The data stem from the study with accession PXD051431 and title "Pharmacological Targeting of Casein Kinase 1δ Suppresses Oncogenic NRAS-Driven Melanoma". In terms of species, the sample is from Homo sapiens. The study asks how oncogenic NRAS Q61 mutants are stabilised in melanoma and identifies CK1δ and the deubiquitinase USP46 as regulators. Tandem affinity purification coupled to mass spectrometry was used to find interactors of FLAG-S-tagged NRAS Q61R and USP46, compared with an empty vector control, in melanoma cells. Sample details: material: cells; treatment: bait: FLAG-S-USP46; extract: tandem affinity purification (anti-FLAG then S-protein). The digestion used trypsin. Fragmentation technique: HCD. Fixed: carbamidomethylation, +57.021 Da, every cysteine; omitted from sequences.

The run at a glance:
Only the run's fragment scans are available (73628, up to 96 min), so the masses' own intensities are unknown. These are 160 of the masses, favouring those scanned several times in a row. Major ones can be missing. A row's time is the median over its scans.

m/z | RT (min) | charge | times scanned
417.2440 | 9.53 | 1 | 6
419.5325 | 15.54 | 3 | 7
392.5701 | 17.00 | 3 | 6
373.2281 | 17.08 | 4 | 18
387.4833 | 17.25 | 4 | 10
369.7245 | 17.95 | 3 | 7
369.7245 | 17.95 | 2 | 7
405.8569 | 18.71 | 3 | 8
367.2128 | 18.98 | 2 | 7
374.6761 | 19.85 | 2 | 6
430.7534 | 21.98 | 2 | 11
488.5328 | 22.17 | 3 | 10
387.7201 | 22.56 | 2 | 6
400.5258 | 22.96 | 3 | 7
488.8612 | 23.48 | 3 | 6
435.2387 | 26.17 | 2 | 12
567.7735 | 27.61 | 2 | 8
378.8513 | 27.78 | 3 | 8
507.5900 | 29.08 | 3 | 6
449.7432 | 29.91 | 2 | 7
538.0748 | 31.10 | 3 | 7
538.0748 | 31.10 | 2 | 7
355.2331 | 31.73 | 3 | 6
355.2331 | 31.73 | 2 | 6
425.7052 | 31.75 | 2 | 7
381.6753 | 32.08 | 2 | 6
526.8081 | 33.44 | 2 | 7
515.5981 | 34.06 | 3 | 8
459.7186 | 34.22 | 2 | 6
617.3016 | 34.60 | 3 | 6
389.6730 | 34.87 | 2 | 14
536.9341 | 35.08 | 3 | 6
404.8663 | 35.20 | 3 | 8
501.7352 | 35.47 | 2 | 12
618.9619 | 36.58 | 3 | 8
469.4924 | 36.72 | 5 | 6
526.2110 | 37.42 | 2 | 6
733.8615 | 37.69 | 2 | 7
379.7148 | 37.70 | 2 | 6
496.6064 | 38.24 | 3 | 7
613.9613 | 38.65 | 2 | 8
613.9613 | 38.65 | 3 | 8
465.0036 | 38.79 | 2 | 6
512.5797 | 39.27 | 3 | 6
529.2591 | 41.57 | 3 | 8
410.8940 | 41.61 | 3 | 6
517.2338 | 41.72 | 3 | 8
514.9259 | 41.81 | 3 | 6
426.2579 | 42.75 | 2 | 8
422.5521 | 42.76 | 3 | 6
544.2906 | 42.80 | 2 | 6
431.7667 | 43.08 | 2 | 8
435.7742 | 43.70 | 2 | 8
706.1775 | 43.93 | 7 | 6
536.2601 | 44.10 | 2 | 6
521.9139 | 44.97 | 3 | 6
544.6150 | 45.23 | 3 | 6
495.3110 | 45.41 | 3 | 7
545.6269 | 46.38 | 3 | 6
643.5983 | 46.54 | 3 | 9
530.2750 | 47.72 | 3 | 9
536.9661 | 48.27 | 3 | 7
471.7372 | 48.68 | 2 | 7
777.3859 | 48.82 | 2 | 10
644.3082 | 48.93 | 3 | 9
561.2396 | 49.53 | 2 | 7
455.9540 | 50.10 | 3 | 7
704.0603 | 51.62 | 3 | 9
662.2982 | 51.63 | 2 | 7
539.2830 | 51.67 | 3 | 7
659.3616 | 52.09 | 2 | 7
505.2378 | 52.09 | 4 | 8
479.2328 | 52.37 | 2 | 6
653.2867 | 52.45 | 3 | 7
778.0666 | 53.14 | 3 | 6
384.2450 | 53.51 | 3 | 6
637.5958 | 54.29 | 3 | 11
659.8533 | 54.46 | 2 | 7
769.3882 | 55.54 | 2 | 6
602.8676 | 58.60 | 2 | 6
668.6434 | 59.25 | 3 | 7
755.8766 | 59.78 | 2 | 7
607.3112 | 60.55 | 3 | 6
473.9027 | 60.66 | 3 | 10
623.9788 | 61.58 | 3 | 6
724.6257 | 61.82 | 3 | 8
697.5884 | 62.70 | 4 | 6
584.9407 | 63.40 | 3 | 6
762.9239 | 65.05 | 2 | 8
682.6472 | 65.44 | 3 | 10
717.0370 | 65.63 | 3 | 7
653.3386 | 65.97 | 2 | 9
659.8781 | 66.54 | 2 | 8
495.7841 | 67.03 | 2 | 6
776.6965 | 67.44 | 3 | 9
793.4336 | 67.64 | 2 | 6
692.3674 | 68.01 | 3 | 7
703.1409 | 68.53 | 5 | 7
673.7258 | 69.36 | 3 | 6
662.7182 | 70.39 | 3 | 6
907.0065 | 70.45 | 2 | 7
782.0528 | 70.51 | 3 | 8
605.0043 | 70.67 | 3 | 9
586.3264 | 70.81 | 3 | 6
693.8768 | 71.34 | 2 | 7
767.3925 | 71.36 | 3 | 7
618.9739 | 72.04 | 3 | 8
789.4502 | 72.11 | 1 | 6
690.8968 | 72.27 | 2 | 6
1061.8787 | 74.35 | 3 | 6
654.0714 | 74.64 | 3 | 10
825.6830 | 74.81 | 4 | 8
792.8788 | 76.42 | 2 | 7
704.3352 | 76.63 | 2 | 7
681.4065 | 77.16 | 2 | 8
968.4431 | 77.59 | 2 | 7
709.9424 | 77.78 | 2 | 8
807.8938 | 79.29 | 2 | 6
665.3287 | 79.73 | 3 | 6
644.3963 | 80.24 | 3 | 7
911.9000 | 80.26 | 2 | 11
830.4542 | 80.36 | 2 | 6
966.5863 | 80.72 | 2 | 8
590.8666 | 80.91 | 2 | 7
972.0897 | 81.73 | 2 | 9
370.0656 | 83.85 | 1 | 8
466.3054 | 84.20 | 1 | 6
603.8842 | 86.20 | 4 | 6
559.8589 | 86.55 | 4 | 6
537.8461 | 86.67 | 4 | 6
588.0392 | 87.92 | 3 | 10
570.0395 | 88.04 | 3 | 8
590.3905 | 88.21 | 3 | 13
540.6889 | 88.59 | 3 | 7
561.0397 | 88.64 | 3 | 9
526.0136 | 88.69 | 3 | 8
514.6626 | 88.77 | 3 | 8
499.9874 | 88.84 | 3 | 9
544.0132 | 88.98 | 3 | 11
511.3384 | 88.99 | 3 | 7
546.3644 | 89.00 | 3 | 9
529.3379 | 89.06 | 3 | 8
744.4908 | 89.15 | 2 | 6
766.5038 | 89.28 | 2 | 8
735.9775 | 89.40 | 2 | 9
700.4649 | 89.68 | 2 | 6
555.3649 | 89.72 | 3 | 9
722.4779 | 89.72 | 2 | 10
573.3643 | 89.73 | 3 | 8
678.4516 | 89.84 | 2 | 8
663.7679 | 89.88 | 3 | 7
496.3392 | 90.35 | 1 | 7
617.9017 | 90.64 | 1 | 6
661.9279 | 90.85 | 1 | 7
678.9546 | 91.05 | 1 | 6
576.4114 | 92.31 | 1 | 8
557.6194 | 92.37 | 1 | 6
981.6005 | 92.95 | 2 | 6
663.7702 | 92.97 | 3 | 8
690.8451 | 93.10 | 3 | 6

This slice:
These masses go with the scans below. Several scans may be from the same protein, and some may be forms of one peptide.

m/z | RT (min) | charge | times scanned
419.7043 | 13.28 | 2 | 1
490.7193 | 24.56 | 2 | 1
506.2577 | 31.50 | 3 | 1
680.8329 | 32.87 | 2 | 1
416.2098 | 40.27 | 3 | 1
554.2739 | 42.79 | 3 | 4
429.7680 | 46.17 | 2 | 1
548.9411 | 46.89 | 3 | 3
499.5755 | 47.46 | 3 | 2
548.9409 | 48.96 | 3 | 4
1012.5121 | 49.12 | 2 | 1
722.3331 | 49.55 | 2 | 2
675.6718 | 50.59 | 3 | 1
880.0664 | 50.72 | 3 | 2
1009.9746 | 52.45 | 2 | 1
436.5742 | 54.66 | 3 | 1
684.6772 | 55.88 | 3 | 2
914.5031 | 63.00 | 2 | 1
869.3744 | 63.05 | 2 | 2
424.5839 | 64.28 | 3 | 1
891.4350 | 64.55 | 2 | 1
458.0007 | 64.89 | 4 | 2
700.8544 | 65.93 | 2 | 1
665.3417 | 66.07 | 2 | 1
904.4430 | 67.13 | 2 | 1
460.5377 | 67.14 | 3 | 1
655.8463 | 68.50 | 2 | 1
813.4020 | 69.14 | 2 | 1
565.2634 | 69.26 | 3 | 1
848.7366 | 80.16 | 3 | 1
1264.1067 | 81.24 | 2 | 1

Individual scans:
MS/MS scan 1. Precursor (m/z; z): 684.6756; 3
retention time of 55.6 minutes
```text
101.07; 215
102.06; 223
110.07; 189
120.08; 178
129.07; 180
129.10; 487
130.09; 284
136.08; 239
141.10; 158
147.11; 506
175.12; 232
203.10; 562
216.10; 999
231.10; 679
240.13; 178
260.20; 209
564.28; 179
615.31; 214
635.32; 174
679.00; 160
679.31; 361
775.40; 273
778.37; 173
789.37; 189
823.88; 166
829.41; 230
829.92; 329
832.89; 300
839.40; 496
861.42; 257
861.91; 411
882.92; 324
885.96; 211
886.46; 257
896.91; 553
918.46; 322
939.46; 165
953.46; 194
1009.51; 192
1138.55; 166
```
Peak identities: no ion series assigned
Sequence: unidentified

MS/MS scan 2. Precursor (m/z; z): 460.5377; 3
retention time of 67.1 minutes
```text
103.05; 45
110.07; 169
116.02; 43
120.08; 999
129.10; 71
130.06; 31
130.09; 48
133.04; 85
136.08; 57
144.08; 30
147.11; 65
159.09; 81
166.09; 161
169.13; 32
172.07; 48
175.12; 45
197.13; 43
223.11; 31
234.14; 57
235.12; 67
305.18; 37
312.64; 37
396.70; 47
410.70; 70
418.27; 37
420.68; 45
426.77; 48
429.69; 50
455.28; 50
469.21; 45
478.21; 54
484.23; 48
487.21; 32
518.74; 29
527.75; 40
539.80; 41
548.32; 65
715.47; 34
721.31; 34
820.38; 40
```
Peak identities: y1 (166.09); b2 (197.13); b6 (820.38); b6(2+) (410.70); b7(2+) (484.23); b8(2+) (527.75); b8-H2O(2+) (518.74); a2 (169.13); internal HWY (487.21); Imm-H (110.07); Imm-F (120.08); Imm-C(cam) (133.04); Imm-Y (136.08); Imm-W (159.09)
Sequence: VPHWYHFSCF
Assignment confidence: confident, 98%
From: Poly [ADP-ribose] polymerase 1 (PARP1, P09874)

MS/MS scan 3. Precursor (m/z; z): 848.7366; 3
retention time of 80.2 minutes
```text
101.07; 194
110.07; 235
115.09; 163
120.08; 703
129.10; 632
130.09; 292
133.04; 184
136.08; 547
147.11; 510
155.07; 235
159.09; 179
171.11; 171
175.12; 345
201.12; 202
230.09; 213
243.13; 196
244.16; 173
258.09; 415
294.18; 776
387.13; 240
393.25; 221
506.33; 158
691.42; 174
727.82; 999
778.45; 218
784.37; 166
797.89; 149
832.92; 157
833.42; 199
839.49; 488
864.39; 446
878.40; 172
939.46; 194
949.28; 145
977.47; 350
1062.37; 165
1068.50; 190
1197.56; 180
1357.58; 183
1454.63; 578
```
Peak identities: y1 (147.11); y2 (294.18); y3 (393.25); y4 (506.33); y8 (939.46); y9 (1068.50); y11 (1357.58); y12 (1454.63); y12(2+) (727.82); b2 (171.11); b9 (864.39); b10 (977.47); y1-H2O (129.10); y1-NH3 (130.09); internal PC-CO (230.09); internal Q(deam)L (243.13); internal PC (258.09); internal PCE (387.13); Imm-F (120.08); Imm-C(cam) (133.04)
Sequence: VADGM(ox)VFGALLPCEECSGQ(deam)LVFK
Assignment confidence: tentative, 45%
Other candidates: anything else (tentative, 55%)
From: Poly [ADP-ribose] polymerase 1 (PARP1, P09874), if the peptide is right

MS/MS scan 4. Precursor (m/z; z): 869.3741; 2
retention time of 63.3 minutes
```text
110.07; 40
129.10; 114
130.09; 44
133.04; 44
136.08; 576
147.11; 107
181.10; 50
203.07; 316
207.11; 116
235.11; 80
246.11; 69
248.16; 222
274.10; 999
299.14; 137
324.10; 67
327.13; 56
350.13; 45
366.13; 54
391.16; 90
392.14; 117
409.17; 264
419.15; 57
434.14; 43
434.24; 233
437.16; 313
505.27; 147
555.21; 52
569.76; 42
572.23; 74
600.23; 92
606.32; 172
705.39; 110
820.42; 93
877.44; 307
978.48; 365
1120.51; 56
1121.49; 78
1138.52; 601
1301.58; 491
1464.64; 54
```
Peak identities: y1 (147.11); y2 (248.16); y3 (434.24); y4 (505.27); y5 (606.32); y6 (705.39); y7 (820.42); y8 (877.44); y9 (978.48); y10 (1138.52); y10(2+) (569.76); y11 (1301.58); y12 (1464.64); b2 (203.07); b3 (274.10); b4 (437.16); b5 (600.23); y1-H2O (129.10); y1-NH3 (130.09); y10-H2O (1120.51); y10-NH3 (1121.49); b4-H2O (419.15); a3 (246.11); a4 (409.17); a5 (572.23); internal AY-CO (207.11); internal AY (235.11); internal YY-CO (299.14); internal YC (324.10); internal YY (327.13); internal DAY (350.13); Imm-C(cam) (133.04); Imm-Y (136.08)
Sequence: SDAYYCTGDVTAWTK
Assignment confidence: confident, 99%
From: Poly [ADP-ribose] polymerase 1 (PARP1, P09874)

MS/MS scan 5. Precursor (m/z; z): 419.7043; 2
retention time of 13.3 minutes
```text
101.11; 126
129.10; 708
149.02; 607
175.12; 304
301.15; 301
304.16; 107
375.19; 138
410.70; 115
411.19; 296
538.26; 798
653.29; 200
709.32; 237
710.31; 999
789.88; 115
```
Peak identities: y1 (175.12); y2 (304.16); y3 (375.19); y4 (538.26); y5 (653.29); y6 (710.31); b3 (301.15); a1 (101.11); precursor-NH3(2+) (411.19)
Sequence: KGN(deam)YAER
Assignment confidence: confident, 99%
From: Histone H2A type 1-H (H2AC12, Q96KK5) (or a close relative)

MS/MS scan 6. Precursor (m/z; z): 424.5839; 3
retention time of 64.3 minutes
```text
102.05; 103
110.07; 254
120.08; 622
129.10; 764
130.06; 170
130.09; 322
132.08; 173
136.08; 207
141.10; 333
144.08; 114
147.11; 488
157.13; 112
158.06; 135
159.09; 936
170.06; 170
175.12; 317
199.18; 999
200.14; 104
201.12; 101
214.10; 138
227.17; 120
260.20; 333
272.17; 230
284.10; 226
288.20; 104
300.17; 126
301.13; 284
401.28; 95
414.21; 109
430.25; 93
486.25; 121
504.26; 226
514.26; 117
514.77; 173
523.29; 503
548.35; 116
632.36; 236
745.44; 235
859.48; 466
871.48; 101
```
Peak identities: y1 (147.11); y2 (260.20); y4 (504.26); y5 (632.36); y6 (745.44); y7 (859.48); y7(2+) (430.25); y8(2+) (523.29); b2 (227.17); y1-H2O (129.10); y1-NH3 (130.09); y4-H2O (486.25); y8-NH3(2+) (514.77); a2 (199.18); internal IW-CO (272.17); internal IW (300.17); internal WN (301.13); internal IWN (414.21); Imm-E (102.05); Imm-W (159.09)
Sequence: LIWNIKDELK
Assignment confidence: confident, 99%
From: Poly [ADP-ribose] polymerase 1 (PARP1, P09874)

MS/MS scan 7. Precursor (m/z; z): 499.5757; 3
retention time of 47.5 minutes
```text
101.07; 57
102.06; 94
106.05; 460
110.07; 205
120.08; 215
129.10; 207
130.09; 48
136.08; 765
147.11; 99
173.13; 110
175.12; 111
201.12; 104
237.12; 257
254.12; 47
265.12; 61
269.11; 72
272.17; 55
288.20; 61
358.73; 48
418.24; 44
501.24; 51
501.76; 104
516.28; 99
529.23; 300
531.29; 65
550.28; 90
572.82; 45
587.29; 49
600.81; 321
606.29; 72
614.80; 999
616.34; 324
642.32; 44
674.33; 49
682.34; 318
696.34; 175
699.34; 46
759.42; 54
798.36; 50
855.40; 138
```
Peak identities: y1 (106.05); y2 (269.11); y6 (798.36); y7 (855.40); b4 (529.23); b4(2+) (265.12); b5 (642.32); b6 (699.34); b8(2+) (501.76); b9(2+) (550.28); b10(2+) (614.80); b11(2+) (696.34); b2-NH3 (254.12); b10-NH3(2+) (606.29); a4 (501.24); Imm-E (102.06); Imm-F (120.08); Imm-Y (136.08)
Sequence: NREELGFRPEYS
Assignment confidence: confident, 99%
From: Poly [ADP-ribose] polymerase 1 (PARP1, P09874)

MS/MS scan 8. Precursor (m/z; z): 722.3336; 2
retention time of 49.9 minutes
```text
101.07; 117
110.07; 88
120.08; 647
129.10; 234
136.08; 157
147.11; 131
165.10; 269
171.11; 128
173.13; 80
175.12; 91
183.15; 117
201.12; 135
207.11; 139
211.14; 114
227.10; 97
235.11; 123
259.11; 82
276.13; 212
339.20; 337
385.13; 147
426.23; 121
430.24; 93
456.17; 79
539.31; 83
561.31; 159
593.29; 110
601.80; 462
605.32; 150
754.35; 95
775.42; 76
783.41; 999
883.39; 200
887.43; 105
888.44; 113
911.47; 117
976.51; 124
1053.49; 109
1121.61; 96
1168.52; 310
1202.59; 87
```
Peak identities: no ion series assigned
Sequence: none found

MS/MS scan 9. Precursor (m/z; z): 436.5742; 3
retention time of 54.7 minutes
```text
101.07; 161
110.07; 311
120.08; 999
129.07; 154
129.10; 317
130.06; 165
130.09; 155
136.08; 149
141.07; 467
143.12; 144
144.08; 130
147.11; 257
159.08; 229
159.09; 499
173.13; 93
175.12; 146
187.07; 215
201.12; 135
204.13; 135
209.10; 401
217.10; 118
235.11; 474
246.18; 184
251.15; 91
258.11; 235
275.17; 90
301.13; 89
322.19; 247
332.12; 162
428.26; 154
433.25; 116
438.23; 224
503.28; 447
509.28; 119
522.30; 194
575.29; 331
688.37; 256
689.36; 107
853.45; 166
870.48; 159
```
Peak identities: y1 (147.11); y2 (246.18); y5 (503.28); y6 (689.36); b2 (209.10); b3 (322.19); b5 (522.30); y1-H2O (129.10); y1-NH3 (130.09); internal GAE (258.11); Imm-H (110.07); Imm-W (159.09)
Sequence: AHILSPWGAEVK
Assignment confidence: confident, 99%
From: Poly [ADP-ribose] polymerase 1 (PARP1, P09874)

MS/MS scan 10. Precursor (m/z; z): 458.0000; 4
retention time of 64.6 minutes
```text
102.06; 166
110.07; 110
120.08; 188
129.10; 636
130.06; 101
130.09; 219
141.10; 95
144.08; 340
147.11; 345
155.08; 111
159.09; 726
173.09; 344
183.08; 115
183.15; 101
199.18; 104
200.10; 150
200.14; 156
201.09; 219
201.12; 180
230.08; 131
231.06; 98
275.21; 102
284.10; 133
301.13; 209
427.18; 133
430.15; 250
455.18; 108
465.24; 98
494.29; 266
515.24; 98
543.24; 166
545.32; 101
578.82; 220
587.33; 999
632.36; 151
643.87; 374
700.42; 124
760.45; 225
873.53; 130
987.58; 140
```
Peak identities: y1 (147.11); y2 (275.21); y5 (632.36); y6 (760.45); y7 (873.53); y8 (987.58); y8(2+) (494.29); y9(2+) (587.33); y10(2+) (643.87); y11(2+) (700.42); b2 (200.10); b4 (430.15); b5 (543.24); y1-H2O (129.10); y1-NH3 (130.09); y9-NH3(2+) (578.82); b2-NH3 (183.08); a5 (515.24); internal N(deam)D (231.06); internal WN (301.13); Imm-E (102.06); Imm-W (159.09)
Sequence: AQN(deam)DLIWNIKDELKK
Assignment confidence: leaning, 65%
Other candidates: AQ(deam)NDLIWNIKDELKK (doubtful, 30%)
From: Poly [ADP-ribose] polymerase 1 (PARP1, P09874)

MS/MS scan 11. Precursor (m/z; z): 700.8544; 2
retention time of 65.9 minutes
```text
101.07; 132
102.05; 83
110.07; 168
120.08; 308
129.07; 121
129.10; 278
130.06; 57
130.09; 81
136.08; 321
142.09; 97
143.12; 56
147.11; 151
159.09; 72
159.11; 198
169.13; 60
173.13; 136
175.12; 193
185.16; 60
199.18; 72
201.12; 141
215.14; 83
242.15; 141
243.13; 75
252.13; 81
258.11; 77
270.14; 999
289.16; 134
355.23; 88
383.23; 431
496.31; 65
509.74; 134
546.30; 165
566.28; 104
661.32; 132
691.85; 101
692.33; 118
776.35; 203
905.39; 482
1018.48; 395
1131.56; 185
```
Peak identities: y1 (175.12); y2 (289.16); y4 (546.30); y5 (661.32); y6 (776.35); y7 (905.39); y8 (1018.48); y8(2+) (509.74); y9 (1131.56); y9(2+) (566.28); b1 (142.09); b2 (270.14); b3 (383.23); b4 (496.31); b2-H2O (252.13); a2 (242.15); a3 (355.23); precursor-H2O(2+) (691.85); internal LE-CO (215.14); internal LE (243.13); Imm-Q (101.07); Imm-E (102.05)
Sequence: (fo)-LQLLEDDKENR
Assignment confidence: fairly confident, 85%
Other candidates: anything else (doubtful, 15%)
From: Poly [ADP-ribose] polymerase 1 (PARP1, P09874)

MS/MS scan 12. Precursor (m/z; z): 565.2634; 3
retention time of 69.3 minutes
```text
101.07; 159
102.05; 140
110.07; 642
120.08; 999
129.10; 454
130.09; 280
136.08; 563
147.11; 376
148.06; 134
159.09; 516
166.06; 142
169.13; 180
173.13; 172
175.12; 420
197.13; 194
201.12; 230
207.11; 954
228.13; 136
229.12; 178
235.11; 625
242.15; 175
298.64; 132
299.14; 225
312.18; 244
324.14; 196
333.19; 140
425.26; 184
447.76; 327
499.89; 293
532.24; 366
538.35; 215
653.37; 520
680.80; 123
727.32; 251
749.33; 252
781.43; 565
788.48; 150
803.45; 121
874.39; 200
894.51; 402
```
Peak identities: y1 (147.11); y2 (333.19); y5 (727.32); y6 (874.39); y9(2+) (680.80); y10(2+) (749.33); y10(3+) (499.89); y11(3+) (532.24); b2 (197.13); y1-H2O (129.10); y1-NH3 (130.09); a2 (169.13); Imm-H (110.07); Imm-F (120.08); Imm-Y (136.08); Imm-W (159.09)
Sequence: VPHWYHFSCFWK
Assignment confidence: confident, 99%
From: Poly [ADP-ribose] polymerase 1 (PARP1, P09874)

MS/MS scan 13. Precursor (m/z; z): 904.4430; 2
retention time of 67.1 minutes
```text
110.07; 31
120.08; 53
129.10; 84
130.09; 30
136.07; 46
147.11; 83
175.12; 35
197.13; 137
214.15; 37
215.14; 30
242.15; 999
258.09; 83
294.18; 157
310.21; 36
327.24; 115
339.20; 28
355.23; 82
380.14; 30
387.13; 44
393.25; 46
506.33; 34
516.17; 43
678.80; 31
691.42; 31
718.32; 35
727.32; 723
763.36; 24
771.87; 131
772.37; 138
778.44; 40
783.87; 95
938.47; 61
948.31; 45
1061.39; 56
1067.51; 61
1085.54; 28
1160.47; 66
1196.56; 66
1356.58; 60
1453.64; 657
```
Peak identities: y1 (147.11); y2 (294.18); y3 (393.25); y4 (506.33); y6 (691.42); y7 (778.44); y8 (938.47); y9 (1067.51); y10 (1196.56); y11 (1356.58); y11(2+) (678.80); y12 (1453.64); y12(2+) (727.32); y13(2+) (783.87); b3 (242.15); b4 (355.23); y1-H2O (129.10); y1-NH3 (130.09); y12-H2O(2+) (718.32); a3 (214.15); a4 (327.24); internal PC (258.09); internal PCE (387.13); internal PCEE (516.17); Imm-F (120.08)
Sequence: GALLPCEECSGQLVFK
Assignment confidence: confident, 99%
From: Poly [ADP-ribose] polymerase 1 (PARP1, P09874)

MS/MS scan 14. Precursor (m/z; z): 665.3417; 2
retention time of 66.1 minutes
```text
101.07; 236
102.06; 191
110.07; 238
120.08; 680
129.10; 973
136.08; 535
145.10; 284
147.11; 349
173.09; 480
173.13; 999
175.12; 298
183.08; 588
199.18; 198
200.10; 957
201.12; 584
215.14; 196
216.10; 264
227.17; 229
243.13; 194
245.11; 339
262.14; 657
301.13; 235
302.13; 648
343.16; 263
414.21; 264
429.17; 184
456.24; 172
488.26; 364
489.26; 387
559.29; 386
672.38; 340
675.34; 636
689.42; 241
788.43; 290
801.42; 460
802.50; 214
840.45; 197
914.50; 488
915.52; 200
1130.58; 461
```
Peak identities: y2 (262.14); y4 (489.26); y5 (675.34); y6 (788.43); y9 (1130.58); b2 (200.10); b4 (429.17); y2-NH3 (245.11); b2-NH3 (183.08); internal NDL (343.16); internal IWN (414.21); internal NDLI (456.24); Imm-Q (101.07)
Sequence: AQNDLIWNIKD
Assignment confidence: confident, 99%
From: Poly [ADP-ribose] polymerase 1 (PARP1, P09874)

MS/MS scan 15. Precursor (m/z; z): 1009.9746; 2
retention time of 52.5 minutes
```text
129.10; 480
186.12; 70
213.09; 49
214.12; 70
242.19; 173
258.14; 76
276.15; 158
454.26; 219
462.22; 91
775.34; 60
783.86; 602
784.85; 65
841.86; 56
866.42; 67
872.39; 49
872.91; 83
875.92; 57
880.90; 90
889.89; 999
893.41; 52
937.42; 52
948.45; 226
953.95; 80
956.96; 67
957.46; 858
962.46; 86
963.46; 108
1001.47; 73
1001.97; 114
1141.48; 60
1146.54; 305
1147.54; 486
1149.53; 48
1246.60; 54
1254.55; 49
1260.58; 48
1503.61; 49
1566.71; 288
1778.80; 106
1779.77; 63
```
Peak identities: y8 (962.46); y10 (1146.54); b2 (214.12); b9 (872.39); a2 (186.12); y8 13C (963.46); y10 13C (1147.54)
Sequence: NVSAGTQDVPSPPSDYVER with an M+1 precursor
Assignment confidence: doubtful, 35%
Other candidates: anything else (leaning, 65%)
From: Occludin (OCLN, Q16625), if the peptide is right

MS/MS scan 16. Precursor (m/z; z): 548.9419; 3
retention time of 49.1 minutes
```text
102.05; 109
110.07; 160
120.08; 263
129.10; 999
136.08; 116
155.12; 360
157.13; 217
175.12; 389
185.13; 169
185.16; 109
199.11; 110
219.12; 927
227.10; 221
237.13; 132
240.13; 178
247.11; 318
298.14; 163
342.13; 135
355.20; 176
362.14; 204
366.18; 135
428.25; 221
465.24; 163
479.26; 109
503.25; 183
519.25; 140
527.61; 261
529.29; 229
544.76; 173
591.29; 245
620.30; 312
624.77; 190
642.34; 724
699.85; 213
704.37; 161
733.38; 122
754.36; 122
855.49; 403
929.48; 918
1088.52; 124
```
Peak identities: y1 (175.12); y5 (591.29); y6 (704.37); y8 (929.48); y8(2+) (465.24); y9(2+) (529.29); y11(2+) (642.34); y12(2+) (699.85); b2 (247.11); b3 (362.14); b3-CH4SO (298.14); b9-NH3(2+) (519.25); a2 (219.12); precursor-CH4SO(3+) (527.61); internal PE-CO (199.11); internal PE (227.10); internal DPE (342.13); internal PEK (355.20); Imm-E (102.05)
Sequence: M(ox)VDPEKPQLGMIDR
Assignment confidence: confident, 99%
From: Poly [ADP-ribose] polymerase 1 (PARP1, P09874)

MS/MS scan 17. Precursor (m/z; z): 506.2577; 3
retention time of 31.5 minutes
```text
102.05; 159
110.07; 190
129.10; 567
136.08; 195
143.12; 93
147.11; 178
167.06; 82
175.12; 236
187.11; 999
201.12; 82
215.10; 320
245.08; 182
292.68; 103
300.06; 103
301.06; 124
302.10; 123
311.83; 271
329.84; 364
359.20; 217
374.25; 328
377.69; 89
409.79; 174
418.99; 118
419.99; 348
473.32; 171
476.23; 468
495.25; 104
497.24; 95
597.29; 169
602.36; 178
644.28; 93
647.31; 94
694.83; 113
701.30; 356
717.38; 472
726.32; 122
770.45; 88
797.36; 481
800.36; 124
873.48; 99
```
Peak identities: y1 (147.11); y4 (473.32); y5 (602.36); y6 (717.38); y6(2+) (359.20); y8 (873.48); y13(2+) (694.83); b6 (644.28); b7 (701.30); b8 (800.36); y1-H2O (129.10); y5-H2O(2+) (292.68); internal GDE (302.10); Imm-E (102.05)
Sequence: KGDEVDGVDEVAK(fo)K
Assignment confidence: leaning, 80%
Other candidates: anything else (doubtful, 20%)
From: Poly [ADP-ribose] polymerase 1 (PARP1, P09874), if the peptide is right

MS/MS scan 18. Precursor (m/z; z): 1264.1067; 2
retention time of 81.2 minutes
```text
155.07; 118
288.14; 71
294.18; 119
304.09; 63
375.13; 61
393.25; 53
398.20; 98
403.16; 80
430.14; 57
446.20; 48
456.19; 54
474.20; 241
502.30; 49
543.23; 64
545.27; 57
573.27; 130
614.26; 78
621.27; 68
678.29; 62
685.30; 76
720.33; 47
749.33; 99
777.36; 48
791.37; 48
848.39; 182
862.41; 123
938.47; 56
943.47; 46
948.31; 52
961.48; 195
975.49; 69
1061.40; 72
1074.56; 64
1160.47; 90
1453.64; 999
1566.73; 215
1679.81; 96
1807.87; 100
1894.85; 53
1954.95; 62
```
Against scan 13, this peptide measures about 719.33 Da heavier. Recurring here: that scan's y2, y3, y8 and y12. Shifted by that mass: scan 13's b3 to 961.48 (b10 here), b4 to 1074.56 (b11 here).
Peak identities: y2 (294.18); y3 (393.25); y8 (938.47); y12 (1453.64); y13 (1566.73); y14 (1679.81); y16 (1807.87); y17 (1954.95); b5 (474.20); b6 (573.27); b7 (720.33); b8 (777.36); b9 (848.39); b10 (961.48); b11 (1074.56); b5-H2O (456.19); b10-H2O (943.47); a5 (446.20); a6 (545.27); internal GMV (288.14); internal DGM (304.09); internal ADGM (375.13); internal DGMV (403.16)
Sequence: VADGMVFGALLPCEECSGQLVFK
Assignment confidence: fairly confident, 90%
From: Poly [ADP-ribose] polymerase 1 (PARP1, P09874)

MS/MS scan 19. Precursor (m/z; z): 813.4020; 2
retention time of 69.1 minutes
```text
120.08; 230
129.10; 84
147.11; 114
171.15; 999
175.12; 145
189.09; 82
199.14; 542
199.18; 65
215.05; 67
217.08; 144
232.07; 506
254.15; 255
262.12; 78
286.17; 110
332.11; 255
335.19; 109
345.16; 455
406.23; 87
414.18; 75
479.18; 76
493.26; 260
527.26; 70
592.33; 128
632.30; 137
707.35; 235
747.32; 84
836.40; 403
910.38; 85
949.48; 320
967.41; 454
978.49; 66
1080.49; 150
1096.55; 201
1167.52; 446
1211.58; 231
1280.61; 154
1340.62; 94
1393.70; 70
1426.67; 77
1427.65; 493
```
Peak identities: y1 (147.11); y3 (335.19); y4 (406.23); y5 (493.26); y7 (707.35); y8 (836.40); y9 (949.48); y10 (1096.55); y11 (1211.58); y12 (1340.62); y13 (1427.65); b2 (199.14); b3 (286.17); y1-H2O (129.10); a2 (171.15); internal ST (189.09); internal SE (217.08); internal SED (332.11); internal SEDF (479.18); Imm-F (120.08)
Sequence: VVSEDFLQ(deam)DVSASTK
Assignment confidence: confident, 99%
From: Poly [ADP-ribose] polymerase 1 (PARP1, P09874)

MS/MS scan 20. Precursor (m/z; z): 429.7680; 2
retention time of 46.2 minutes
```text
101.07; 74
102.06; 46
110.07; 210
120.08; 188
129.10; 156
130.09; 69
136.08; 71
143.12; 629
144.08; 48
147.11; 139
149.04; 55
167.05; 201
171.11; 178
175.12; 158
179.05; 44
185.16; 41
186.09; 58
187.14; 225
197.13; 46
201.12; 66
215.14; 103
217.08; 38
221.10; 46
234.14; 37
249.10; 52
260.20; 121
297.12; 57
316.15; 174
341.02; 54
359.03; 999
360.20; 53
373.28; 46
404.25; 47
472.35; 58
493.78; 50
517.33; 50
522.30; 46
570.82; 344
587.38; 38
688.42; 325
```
Peak identities: y1 (147.11); y2 (260.20); y3 (373.28); y4 (472.35); y5 (587.38); y6 (688.42); b2 (171.11); y1-H2O (129.10); y1-NH3 (130.09); a2 (143.12); internal VTD (316.15)
Sequence: AVTDVIIK
Assignment confidence: confident, 99%
From: Guanine nucleotide-binding protein G(i) subunit alpha-3 (GNAI3, P08754) (or a close relative)

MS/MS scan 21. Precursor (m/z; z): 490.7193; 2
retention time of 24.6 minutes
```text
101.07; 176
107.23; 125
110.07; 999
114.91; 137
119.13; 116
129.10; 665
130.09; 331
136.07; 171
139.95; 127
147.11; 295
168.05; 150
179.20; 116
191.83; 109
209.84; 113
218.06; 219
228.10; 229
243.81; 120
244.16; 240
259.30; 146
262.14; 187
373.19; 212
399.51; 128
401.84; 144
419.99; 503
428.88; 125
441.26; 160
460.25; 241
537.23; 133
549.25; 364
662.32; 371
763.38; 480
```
Peak identities: y1 (147.11); y2 (262.14); y5 (549.25); y7 (763.38); b2 (218.06); y1-H2O (129.10); y1-NH3 (130.09); y7-H2O(2+) (373.19)
Sequence: GCTLSAEDK
Assignment confidence: confident, 98%
From: Guanine nucleotide-binding protein G(i) subunit alpha-3 (GNAI3, P08754) (or a close relative)

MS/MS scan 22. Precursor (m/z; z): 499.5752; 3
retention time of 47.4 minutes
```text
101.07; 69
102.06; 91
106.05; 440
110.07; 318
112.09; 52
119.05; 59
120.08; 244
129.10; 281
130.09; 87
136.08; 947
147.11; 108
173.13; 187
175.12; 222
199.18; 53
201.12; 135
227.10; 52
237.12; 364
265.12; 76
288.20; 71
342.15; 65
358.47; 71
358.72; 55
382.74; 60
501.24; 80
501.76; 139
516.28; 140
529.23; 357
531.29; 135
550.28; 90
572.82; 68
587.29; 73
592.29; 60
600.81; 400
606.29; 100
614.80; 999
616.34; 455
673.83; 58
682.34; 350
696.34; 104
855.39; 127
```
Same precursor as scan 7 and at about the same time. Shared peaks include that scan's b4, b4(2+), b8(2+), b9(2+), b10(2+), b11(2+), y1 and y7.
Peak identities: y1 (106.05); y7 (855.39); b4 (529.23); b4(2+) (265.12); b8(2+) (501.76); b9(2+) (550.28); b10(2+) (614.80); b11(2+) (696.34); b10-NH3(2+) (606.29); a4 (501.24); Imm-E (102.06); Imm-R-NH3 (112.09); Imm-F (120.08); Imm-Y (136.08)
Sequence: NREELGFRPEYS
Assignment confidence: confident, 99%
From: Poly [ADP-ribose] polymerase 1 (PARP1, P09874)

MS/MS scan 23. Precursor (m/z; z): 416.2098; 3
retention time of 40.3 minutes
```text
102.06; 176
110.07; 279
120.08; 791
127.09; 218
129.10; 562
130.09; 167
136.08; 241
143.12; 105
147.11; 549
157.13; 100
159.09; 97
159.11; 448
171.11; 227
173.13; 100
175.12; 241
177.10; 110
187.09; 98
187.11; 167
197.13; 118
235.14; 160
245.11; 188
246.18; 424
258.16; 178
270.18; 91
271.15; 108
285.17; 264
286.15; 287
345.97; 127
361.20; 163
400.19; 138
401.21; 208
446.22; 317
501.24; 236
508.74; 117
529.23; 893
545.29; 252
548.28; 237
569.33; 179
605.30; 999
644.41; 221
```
Compared with scan 7, the neutral mass is about 250.10 Da lighter. The peaks in common include scan 7's b4. Moved by the same mass: that scan's y6 to 548.28 (y4 here), y7 to 605.30 (y5 here).
Peak identities: y2 (245.11); y3 (401.21); y4 (548.28); y5 (605.30); b2 (271.15); b3 (400.19); b4 (529.23); a4 (501.24); internal GFR (361.20); Imm-E (102.06); Imm-F (120.08)
Sequence: NREELGFRPE
Assignment confidence: confident, 99%
From: Poly [ADP-ribose] polymerase 1 (PARP1, P09874)

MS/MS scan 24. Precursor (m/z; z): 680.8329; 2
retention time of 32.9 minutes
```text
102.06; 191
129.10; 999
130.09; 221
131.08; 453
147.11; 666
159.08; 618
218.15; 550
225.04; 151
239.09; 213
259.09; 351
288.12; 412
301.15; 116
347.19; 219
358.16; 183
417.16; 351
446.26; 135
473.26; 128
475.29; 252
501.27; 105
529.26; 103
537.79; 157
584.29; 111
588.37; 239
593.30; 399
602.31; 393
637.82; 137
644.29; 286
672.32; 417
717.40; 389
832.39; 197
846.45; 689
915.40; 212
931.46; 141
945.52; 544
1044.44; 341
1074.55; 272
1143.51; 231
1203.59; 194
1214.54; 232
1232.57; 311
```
Peak identities: y1 (147.11); y2 (218.15); y4 (446.26); y8 (832.39); y9 (931.46); y12 (1232.57); b3 (301.15); b5 (529.26); b6 (644.29); b9 (915.40); b10 (1044.44); b11 (1143.51); b12 (1214.54); y1-H2O (129.10); y1-NH3 (130.09); precursor-NH3(2+) (672.32); Imm-E (102.06)
Sequence: KGDEVDGVDEVAK
Assignment confidence: confident, 99%
From: Poly [ADP-ribose] polymerase 1 (PARP1, P09874)

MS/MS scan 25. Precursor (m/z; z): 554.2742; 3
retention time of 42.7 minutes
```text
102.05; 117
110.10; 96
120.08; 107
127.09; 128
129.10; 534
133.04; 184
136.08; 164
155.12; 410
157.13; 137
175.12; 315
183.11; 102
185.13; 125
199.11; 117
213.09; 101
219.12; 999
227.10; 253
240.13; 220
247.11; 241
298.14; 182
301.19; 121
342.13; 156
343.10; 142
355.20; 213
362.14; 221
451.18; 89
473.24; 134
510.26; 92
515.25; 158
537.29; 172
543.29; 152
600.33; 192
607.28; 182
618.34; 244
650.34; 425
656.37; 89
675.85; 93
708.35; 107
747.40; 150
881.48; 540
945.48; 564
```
Against scan 16, the neutral mass is about 16.00 Da heavier. Recurring here: scan 16's b2, b3 and y1. Shifted by that mass, divided by the ion's charge: scan 16's y5 to 607.28, y8 to 945.48, y8(2+) to 473.24, y9(2+) to 537.29, y11(2+) to 650.34.
Peak identities: y1 (175.12); y5 (607.28); y8 (945.48); y8(2+) (473.24); y9(2+) (537.29); y11(2+) (650.34); b2 (247.11); b3 (362.14); y5-CH4SO (543.29); y6-CH4SO (656.37); y8-CH4SO (881.48); y11-CH4SO(2+) (618.34); b2-CH4SO (183.11); b3-CH4SO (298.14); a2 (219.12); internal DPE (342.13); internal PEK (355.20); Imm-E (102.05)
Sequence: M(ox)VDPEKPQLGM(ox)IDR
Assignment confidence: fairly confident, 90%
From: Poly [ADP-ribose] polymerase 1 (PARP1, P09874)

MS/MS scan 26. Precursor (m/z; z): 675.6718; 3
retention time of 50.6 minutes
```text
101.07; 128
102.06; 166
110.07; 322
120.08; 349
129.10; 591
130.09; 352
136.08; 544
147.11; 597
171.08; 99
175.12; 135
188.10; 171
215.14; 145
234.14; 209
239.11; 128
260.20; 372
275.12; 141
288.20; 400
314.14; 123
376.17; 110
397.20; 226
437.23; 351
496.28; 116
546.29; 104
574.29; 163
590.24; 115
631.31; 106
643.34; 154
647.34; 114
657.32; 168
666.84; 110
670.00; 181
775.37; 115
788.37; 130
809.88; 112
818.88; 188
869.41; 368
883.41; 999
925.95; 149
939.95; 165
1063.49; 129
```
Peak identities: y1 (147.11); y2 (260.20); b13(2+) (775.37); b14(2+) (818.88); b15(2+) (883.41); b16(2+) (939.95); y1-H2O (129.10); y1-NH3 (130.09); y15-NH3(2+) (869.41); b14-H2O(2+) (809.88); precursor-NH3(3+) (670.00); Imm-E (102.06); Imm-F (120.08); Imm-Y (136.08)
Sequence: NREELGFRPEYSASQ(deam)LK
Assignment confidence: leaning, 80%
Other candidates: anything else (doubtful, 20%)
From: Poly [ADP-ribose] polymerase 1 (PARP1, P09874), if the peptide is right

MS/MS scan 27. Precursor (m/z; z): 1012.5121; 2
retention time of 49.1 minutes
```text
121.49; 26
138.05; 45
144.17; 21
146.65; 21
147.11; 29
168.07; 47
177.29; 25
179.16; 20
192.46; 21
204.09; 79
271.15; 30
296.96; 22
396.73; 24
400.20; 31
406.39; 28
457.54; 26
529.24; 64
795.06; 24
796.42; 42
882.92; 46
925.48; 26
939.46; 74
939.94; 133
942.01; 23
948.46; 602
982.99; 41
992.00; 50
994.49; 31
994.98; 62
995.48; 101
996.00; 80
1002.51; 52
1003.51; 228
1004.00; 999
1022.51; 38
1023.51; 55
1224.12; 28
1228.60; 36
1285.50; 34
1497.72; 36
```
Against scan 23, this peptide measures about 777.40 Da heavier. Recurring here: scan 23's b2, b3 and b4. Shifted by that mass: scan 23's y2 to 1022.51 (y9 here).
Peak identities: y1 (147.11); y7 (796.42); y9 (1022.51); b2 (271.15); b3 (400.20); b4 (529.24); b8 (1002.51); b10 (1228.60); b15(2+) (882.92); b16(2+) (939.46); precursor-H2O(2+) (1003.51); precursor-NH3(2+) (1004.00)
Sequence: NREELGFRPEYSASQLK
Assignment confidence: confident, 99%
From: Poly [ADP-ribose] polymerase 1 (PARP1, P09874)

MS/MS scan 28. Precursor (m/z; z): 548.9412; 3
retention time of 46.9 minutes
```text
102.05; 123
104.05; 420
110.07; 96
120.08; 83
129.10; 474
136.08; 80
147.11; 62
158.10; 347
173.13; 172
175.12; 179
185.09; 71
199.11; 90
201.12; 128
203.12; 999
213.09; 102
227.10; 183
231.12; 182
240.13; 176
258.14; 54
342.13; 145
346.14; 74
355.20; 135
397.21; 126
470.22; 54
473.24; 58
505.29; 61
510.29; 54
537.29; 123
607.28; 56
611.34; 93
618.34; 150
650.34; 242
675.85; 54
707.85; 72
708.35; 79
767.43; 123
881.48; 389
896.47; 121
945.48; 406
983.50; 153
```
Compared with scan 25, this peptide measures about 16.00 Da lighter. Recurring here: scan 25's y1, y5, y8, y8(2+), y9(2+) and y11(2+). Shifted by that mass: scan 25's b2 to 231.12, b3 to 346.14.
Peak identities: y1 (175.12); y5 (607.28); y8 (945.48); y8(2+) (473.24); y9(2+) (537.29); y11(2+) (650.34); y12(2+) (707.85); b2 (231.12); b3 (346.14); y8-CH4SO (881.48); y9-CH4SO(2+) (505.29); y11-CH4SO(2+) (618.34); y12-CH4SO(2+) (675.85); a2 (203.12); internal DP-CO (185.09); internal PE-CO (199.11); internal DP (213.09); internal PE (227.10); internal EK-H2O (240.13); internal EK (258.14); internal DPE (342.13); internal PEK (355.20); internal DPEK (470.22); Imm-E (102.05); Imm-M (104.05); y12(2+) 13C (708.35)
Sequence: MVDPEKPQLGM(ox)IDR
Assignment confidence: fairly confident, 90%
From: Poly [ADP-ribose] polymerase 1 (PARP1, P09874)

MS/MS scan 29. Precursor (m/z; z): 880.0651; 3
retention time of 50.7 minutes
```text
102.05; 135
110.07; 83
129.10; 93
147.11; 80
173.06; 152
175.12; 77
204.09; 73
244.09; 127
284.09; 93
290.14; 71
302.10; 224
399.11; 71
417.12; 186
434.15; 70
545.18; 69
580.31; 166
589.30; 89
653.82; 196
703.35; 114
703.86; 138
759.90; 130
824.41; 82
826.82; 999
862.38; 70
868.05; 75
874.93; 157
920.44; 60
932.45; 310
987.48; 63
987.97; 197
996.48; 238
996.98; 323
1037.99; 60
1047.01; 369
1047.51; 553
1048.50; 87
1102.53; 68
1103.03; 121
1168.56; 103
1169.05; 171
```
Peak identities: y1 (147.11); y5 (580.31); y9 (920.44); y11(2+) (589.30); y12(2+) (653.82); y13(2+) (703.35); y14(2+) (759.90); y15(2+) (824.41); y16(2+) (874.93); y17(2+) (932.45); y18(2+) (996.48); y19(2+) (1047.01); y21(2+) (1168.56); b2 (173.06); b3 (302.10); b4 (417.12); b5 (545.18); y1-H2O (129.10); y18-H2O(2+) (987.48); y18-NH3(2+) (987.97); y19-H2O(2+) (1037.99); y20-NH3(2+) (1102.53); b3-H2O (284.09); b4-H2O (399.11); internal DQ (244.09); Imm-E (102.05); y13(2+) 13C (703.86); y18(2+) 13C (996.98); y19(2+) 13C (1047.51); y20-NH3(2+) 13C (1103.03)
Sequence: DGEDQTQDTELVETRPAGDGTFQK with an M+1 precursor
Assignment confidence: leaning, 70%
Other candidates: DGEDQTQ(deam)DTELVETRPAGDGTFQK (doubtful, 15%); anything else (doubtful, 15%)
From: HLA class I histocompatibility antigen, A alpha chain (HLA-A, P04439) (or a close relative)

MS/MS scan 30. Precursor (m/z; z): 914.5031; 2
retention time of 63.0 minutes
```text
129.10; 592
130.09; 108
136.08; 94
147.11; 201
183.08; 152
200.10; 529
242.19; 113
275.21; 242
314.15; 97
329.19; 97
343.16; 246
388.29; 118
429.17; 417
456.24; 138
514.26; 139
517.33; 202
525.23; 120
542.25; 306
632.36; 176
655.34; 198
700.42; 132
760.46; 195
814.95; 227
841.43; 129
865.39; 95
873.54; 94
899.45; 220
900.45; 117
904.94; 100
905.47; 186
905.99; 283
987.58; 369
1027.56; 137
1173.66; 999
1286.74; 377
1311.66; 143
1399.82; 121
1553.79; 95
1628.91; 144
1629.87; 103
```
Compared with scan 14, the neutral mass is about 498.32 Da heavier. Recurring here: that scan's b2 and b4. Shifted by that mass: that scan's y2 to 760.46 (y6 here), y4 to 987.58 (y8 here), y5 to 1173.66 (y9 here), y6 to 1286.74 (y10 here).
Peak identities: y1 (147.11); y2 (275.21); y3 (388.29); y4 (517.33); y5 (632.36); y6 (760.46); y7 (873.54); y8 (987.58); y9 (1173.66); y10 (1286.74); y11 (1399.82); y11(2+) (700.42); y13(2+) (814.95); b2 (200.10); b3 (314.15); b4 (429.17); b5 (542.25); b6 (655.34); b11 (1311.66); b13 (1553.79); y1-H2O (129.10); y1-NH3 (130.09); b2-NH3 (183.08); b5-NH3 (525.23); a5 (514.26); precursor-NH3(2+) (905.99); internal IK (242.19); internal NDL (343.16); internal NDLI (456.24)
Sequence: AQNDLIWNIKDELKK
Assignment confidence: confident, 99%
From: Poly [ADP-ribose] polymerase 1 (PARP1, P09874)

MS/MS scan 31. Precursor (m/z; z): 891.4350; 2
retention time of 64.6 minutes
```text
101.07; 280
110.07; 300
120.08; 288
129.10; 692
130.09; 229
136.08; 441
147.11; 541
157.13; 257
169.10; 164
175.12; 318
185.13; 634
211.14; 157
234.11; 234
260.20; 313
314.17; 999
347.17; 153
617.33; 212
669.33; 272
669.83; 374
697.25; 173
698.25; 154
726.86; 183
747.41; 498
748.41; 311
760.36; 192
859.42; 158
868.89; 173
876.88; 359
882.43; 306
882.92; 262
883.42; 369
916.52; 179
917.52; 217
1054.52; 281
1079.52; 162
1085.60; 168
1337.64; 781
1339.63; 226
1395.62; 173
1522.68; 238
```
Peak identities: y1 (175.12); y7 (747.41); y10 (1054.52); y13 (1337.64); b2 (185.13); b3 (314.17); a2 (157.13); internal PA (169.10); Imm-Y (136.08)
Sequence: LAEMPADSGYPAYLGAR
Assignment confidence: fairly confident, 85%
Other candidates: anything else (doubtful, 15%)
From: V-type proton ATPase catalytic subunit A (ATP6V1A, P38606)

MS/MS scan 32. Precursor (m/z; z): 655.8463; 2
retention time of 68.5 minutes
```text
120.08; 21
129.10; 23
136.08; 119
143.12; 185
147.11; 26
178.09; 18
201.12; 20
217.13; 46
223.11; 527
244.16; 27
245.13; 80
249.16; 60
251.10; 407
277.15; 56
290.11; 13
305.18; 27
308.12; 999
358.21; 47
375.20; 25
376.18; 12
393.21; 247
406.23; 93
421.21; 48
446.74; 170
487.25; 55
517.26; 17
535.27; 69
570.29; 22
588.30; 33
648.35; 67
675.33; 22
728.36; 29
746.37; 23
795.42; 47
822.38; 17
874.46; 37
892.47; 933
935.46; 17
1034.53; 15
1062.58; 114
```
Peak identities: y1 (147.11); y2 (244.16); y7 (822.38); y8 (935.46); y9 (1034.53); b2 (277.15); y1-H2O (129.10); b3-H2O (358.21); a2 (249.16); Imm-F (120.08); Imm-Y (136.08)
Sequence: YLVLCEAAFPK
Assignment confidence: leaning, 75%
Other candidates: anything else (doubtful, 25%)
From: Vesicle-trafficking protein SEC22b (SEC22B, O75396), if the peptide is right

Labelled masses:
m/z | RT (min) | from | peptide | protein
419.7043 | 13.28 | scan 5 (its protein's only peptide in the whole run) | KGN(deam)YAER | H2AC12 (or a close relative) (rests on one peptide)
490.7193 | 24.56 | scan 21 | GCTLSAEDK | GNAI3 (or a close relative)
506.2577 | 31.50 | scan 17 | KGDEVDGVDEVAK(fo)K (uncertain) | PARP1, if the peptide is right
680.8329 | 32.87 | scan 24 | KGDEVDGVDEVAK | PARP1
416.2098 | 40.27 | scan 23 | NREELGFRPE | PARP1
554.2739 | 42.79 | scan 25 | M(ox)VDPEKPQLGM(ox)IDR | PARP1
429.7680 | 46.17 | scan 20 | AVTDVIIK | GNAI3 (or a close relative)
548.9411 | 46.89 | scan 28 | MVDPEKPQLGM(ox)IDR | PARP1
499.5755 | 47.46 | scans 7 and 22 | NREELGFRPEYS | PARP1
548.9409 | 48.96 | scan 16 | M(ox)VDPEKPQLGMIDR | PARP1
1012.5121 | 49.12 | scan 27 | NREELGFRPEYSASQLK | PARP1
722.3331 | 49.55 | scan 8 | unknown | -
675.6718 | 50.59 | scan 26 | NREELGFRPEYSASQ(deam)LK (uncertain) | PARP1, if the peptide is right
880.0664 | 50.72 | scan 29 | DGEDQTQDTELVETRPAGDGTFQK with an M+1 precursor (uncertain) | HLA-A (or a close relative)
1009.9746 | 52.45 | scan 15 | NVSAGTQDVPSPPSDYVER with an M+1 precursor (only a guess) | OCLN, if the peptide is right
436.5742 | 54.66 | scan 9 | AHILSPWGAEVK | PARP1
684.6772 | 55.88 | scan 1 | unknown | -
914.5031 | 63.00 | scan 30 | AQNDLIWNIKDELKK | PARP1
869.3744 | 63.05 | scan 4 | SDAYYCTGDVTAWTK | PARP1
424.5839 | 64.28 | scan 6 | LIWNIKDELK | PARP1
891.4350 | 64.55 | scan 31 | LAEMPADSGYPAYLGAR | ATP6V1A
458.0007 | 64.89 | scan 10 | AQN(deam)DLIWNIKDELKK (site uncertain) | PARP1
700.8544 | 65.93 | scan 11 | (fo)-LQLLEDDKENR | PARP1
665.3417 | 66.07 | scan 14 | AQNDLIWNIKD | PARP1
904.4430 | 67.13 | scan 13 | GALLPCEECSGQLVFK | PARP1
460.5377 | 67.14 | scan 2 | VPHWYHFSCF | PARP1
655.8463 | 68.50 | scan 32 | YLVLCEAAFPK (uncertain) | SEC22B, if the peptide is right
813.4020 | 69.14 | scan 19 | VVSEDFLQ(deam)DVSASTK | PARP1
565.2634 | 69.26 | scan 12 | VPHWYHFSCFWK | PARP1
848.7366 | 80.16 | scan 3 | VADGM(ox)VFGALLPCEECSGQ(deam)LVFK (only a guess) | PARP1, if the peptide is right
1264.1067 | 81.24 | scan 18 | VADGMVFGALLPCEECSGQLVFK | PARP1

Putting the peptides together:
- Scans 2, 4, 6, 7, 9, 10, 11, 12, 13, 14, 16, 18, 19, 22, 23, 24, 25, 27, 28 and 30: 16 peptides of Poly [ADP-ribose] polymerase 1 (PARP1, P09874). These scans cover residues 48-59, 143-156, 166-182, 209-221, 240-254, 283-320, 453-467, 475-486 and 572-582 of its 1014 residues. Scans 3, 17 and 26 may belong here too.
- Scans 20 and 21: 2 peptides of Guanine nucleotide-binding protein G(i) subunit alpha-3 (GNAI3, P08754). These scans cover residues 2-10 and 338-345 of its 354 residues. Each could also come from a close relative.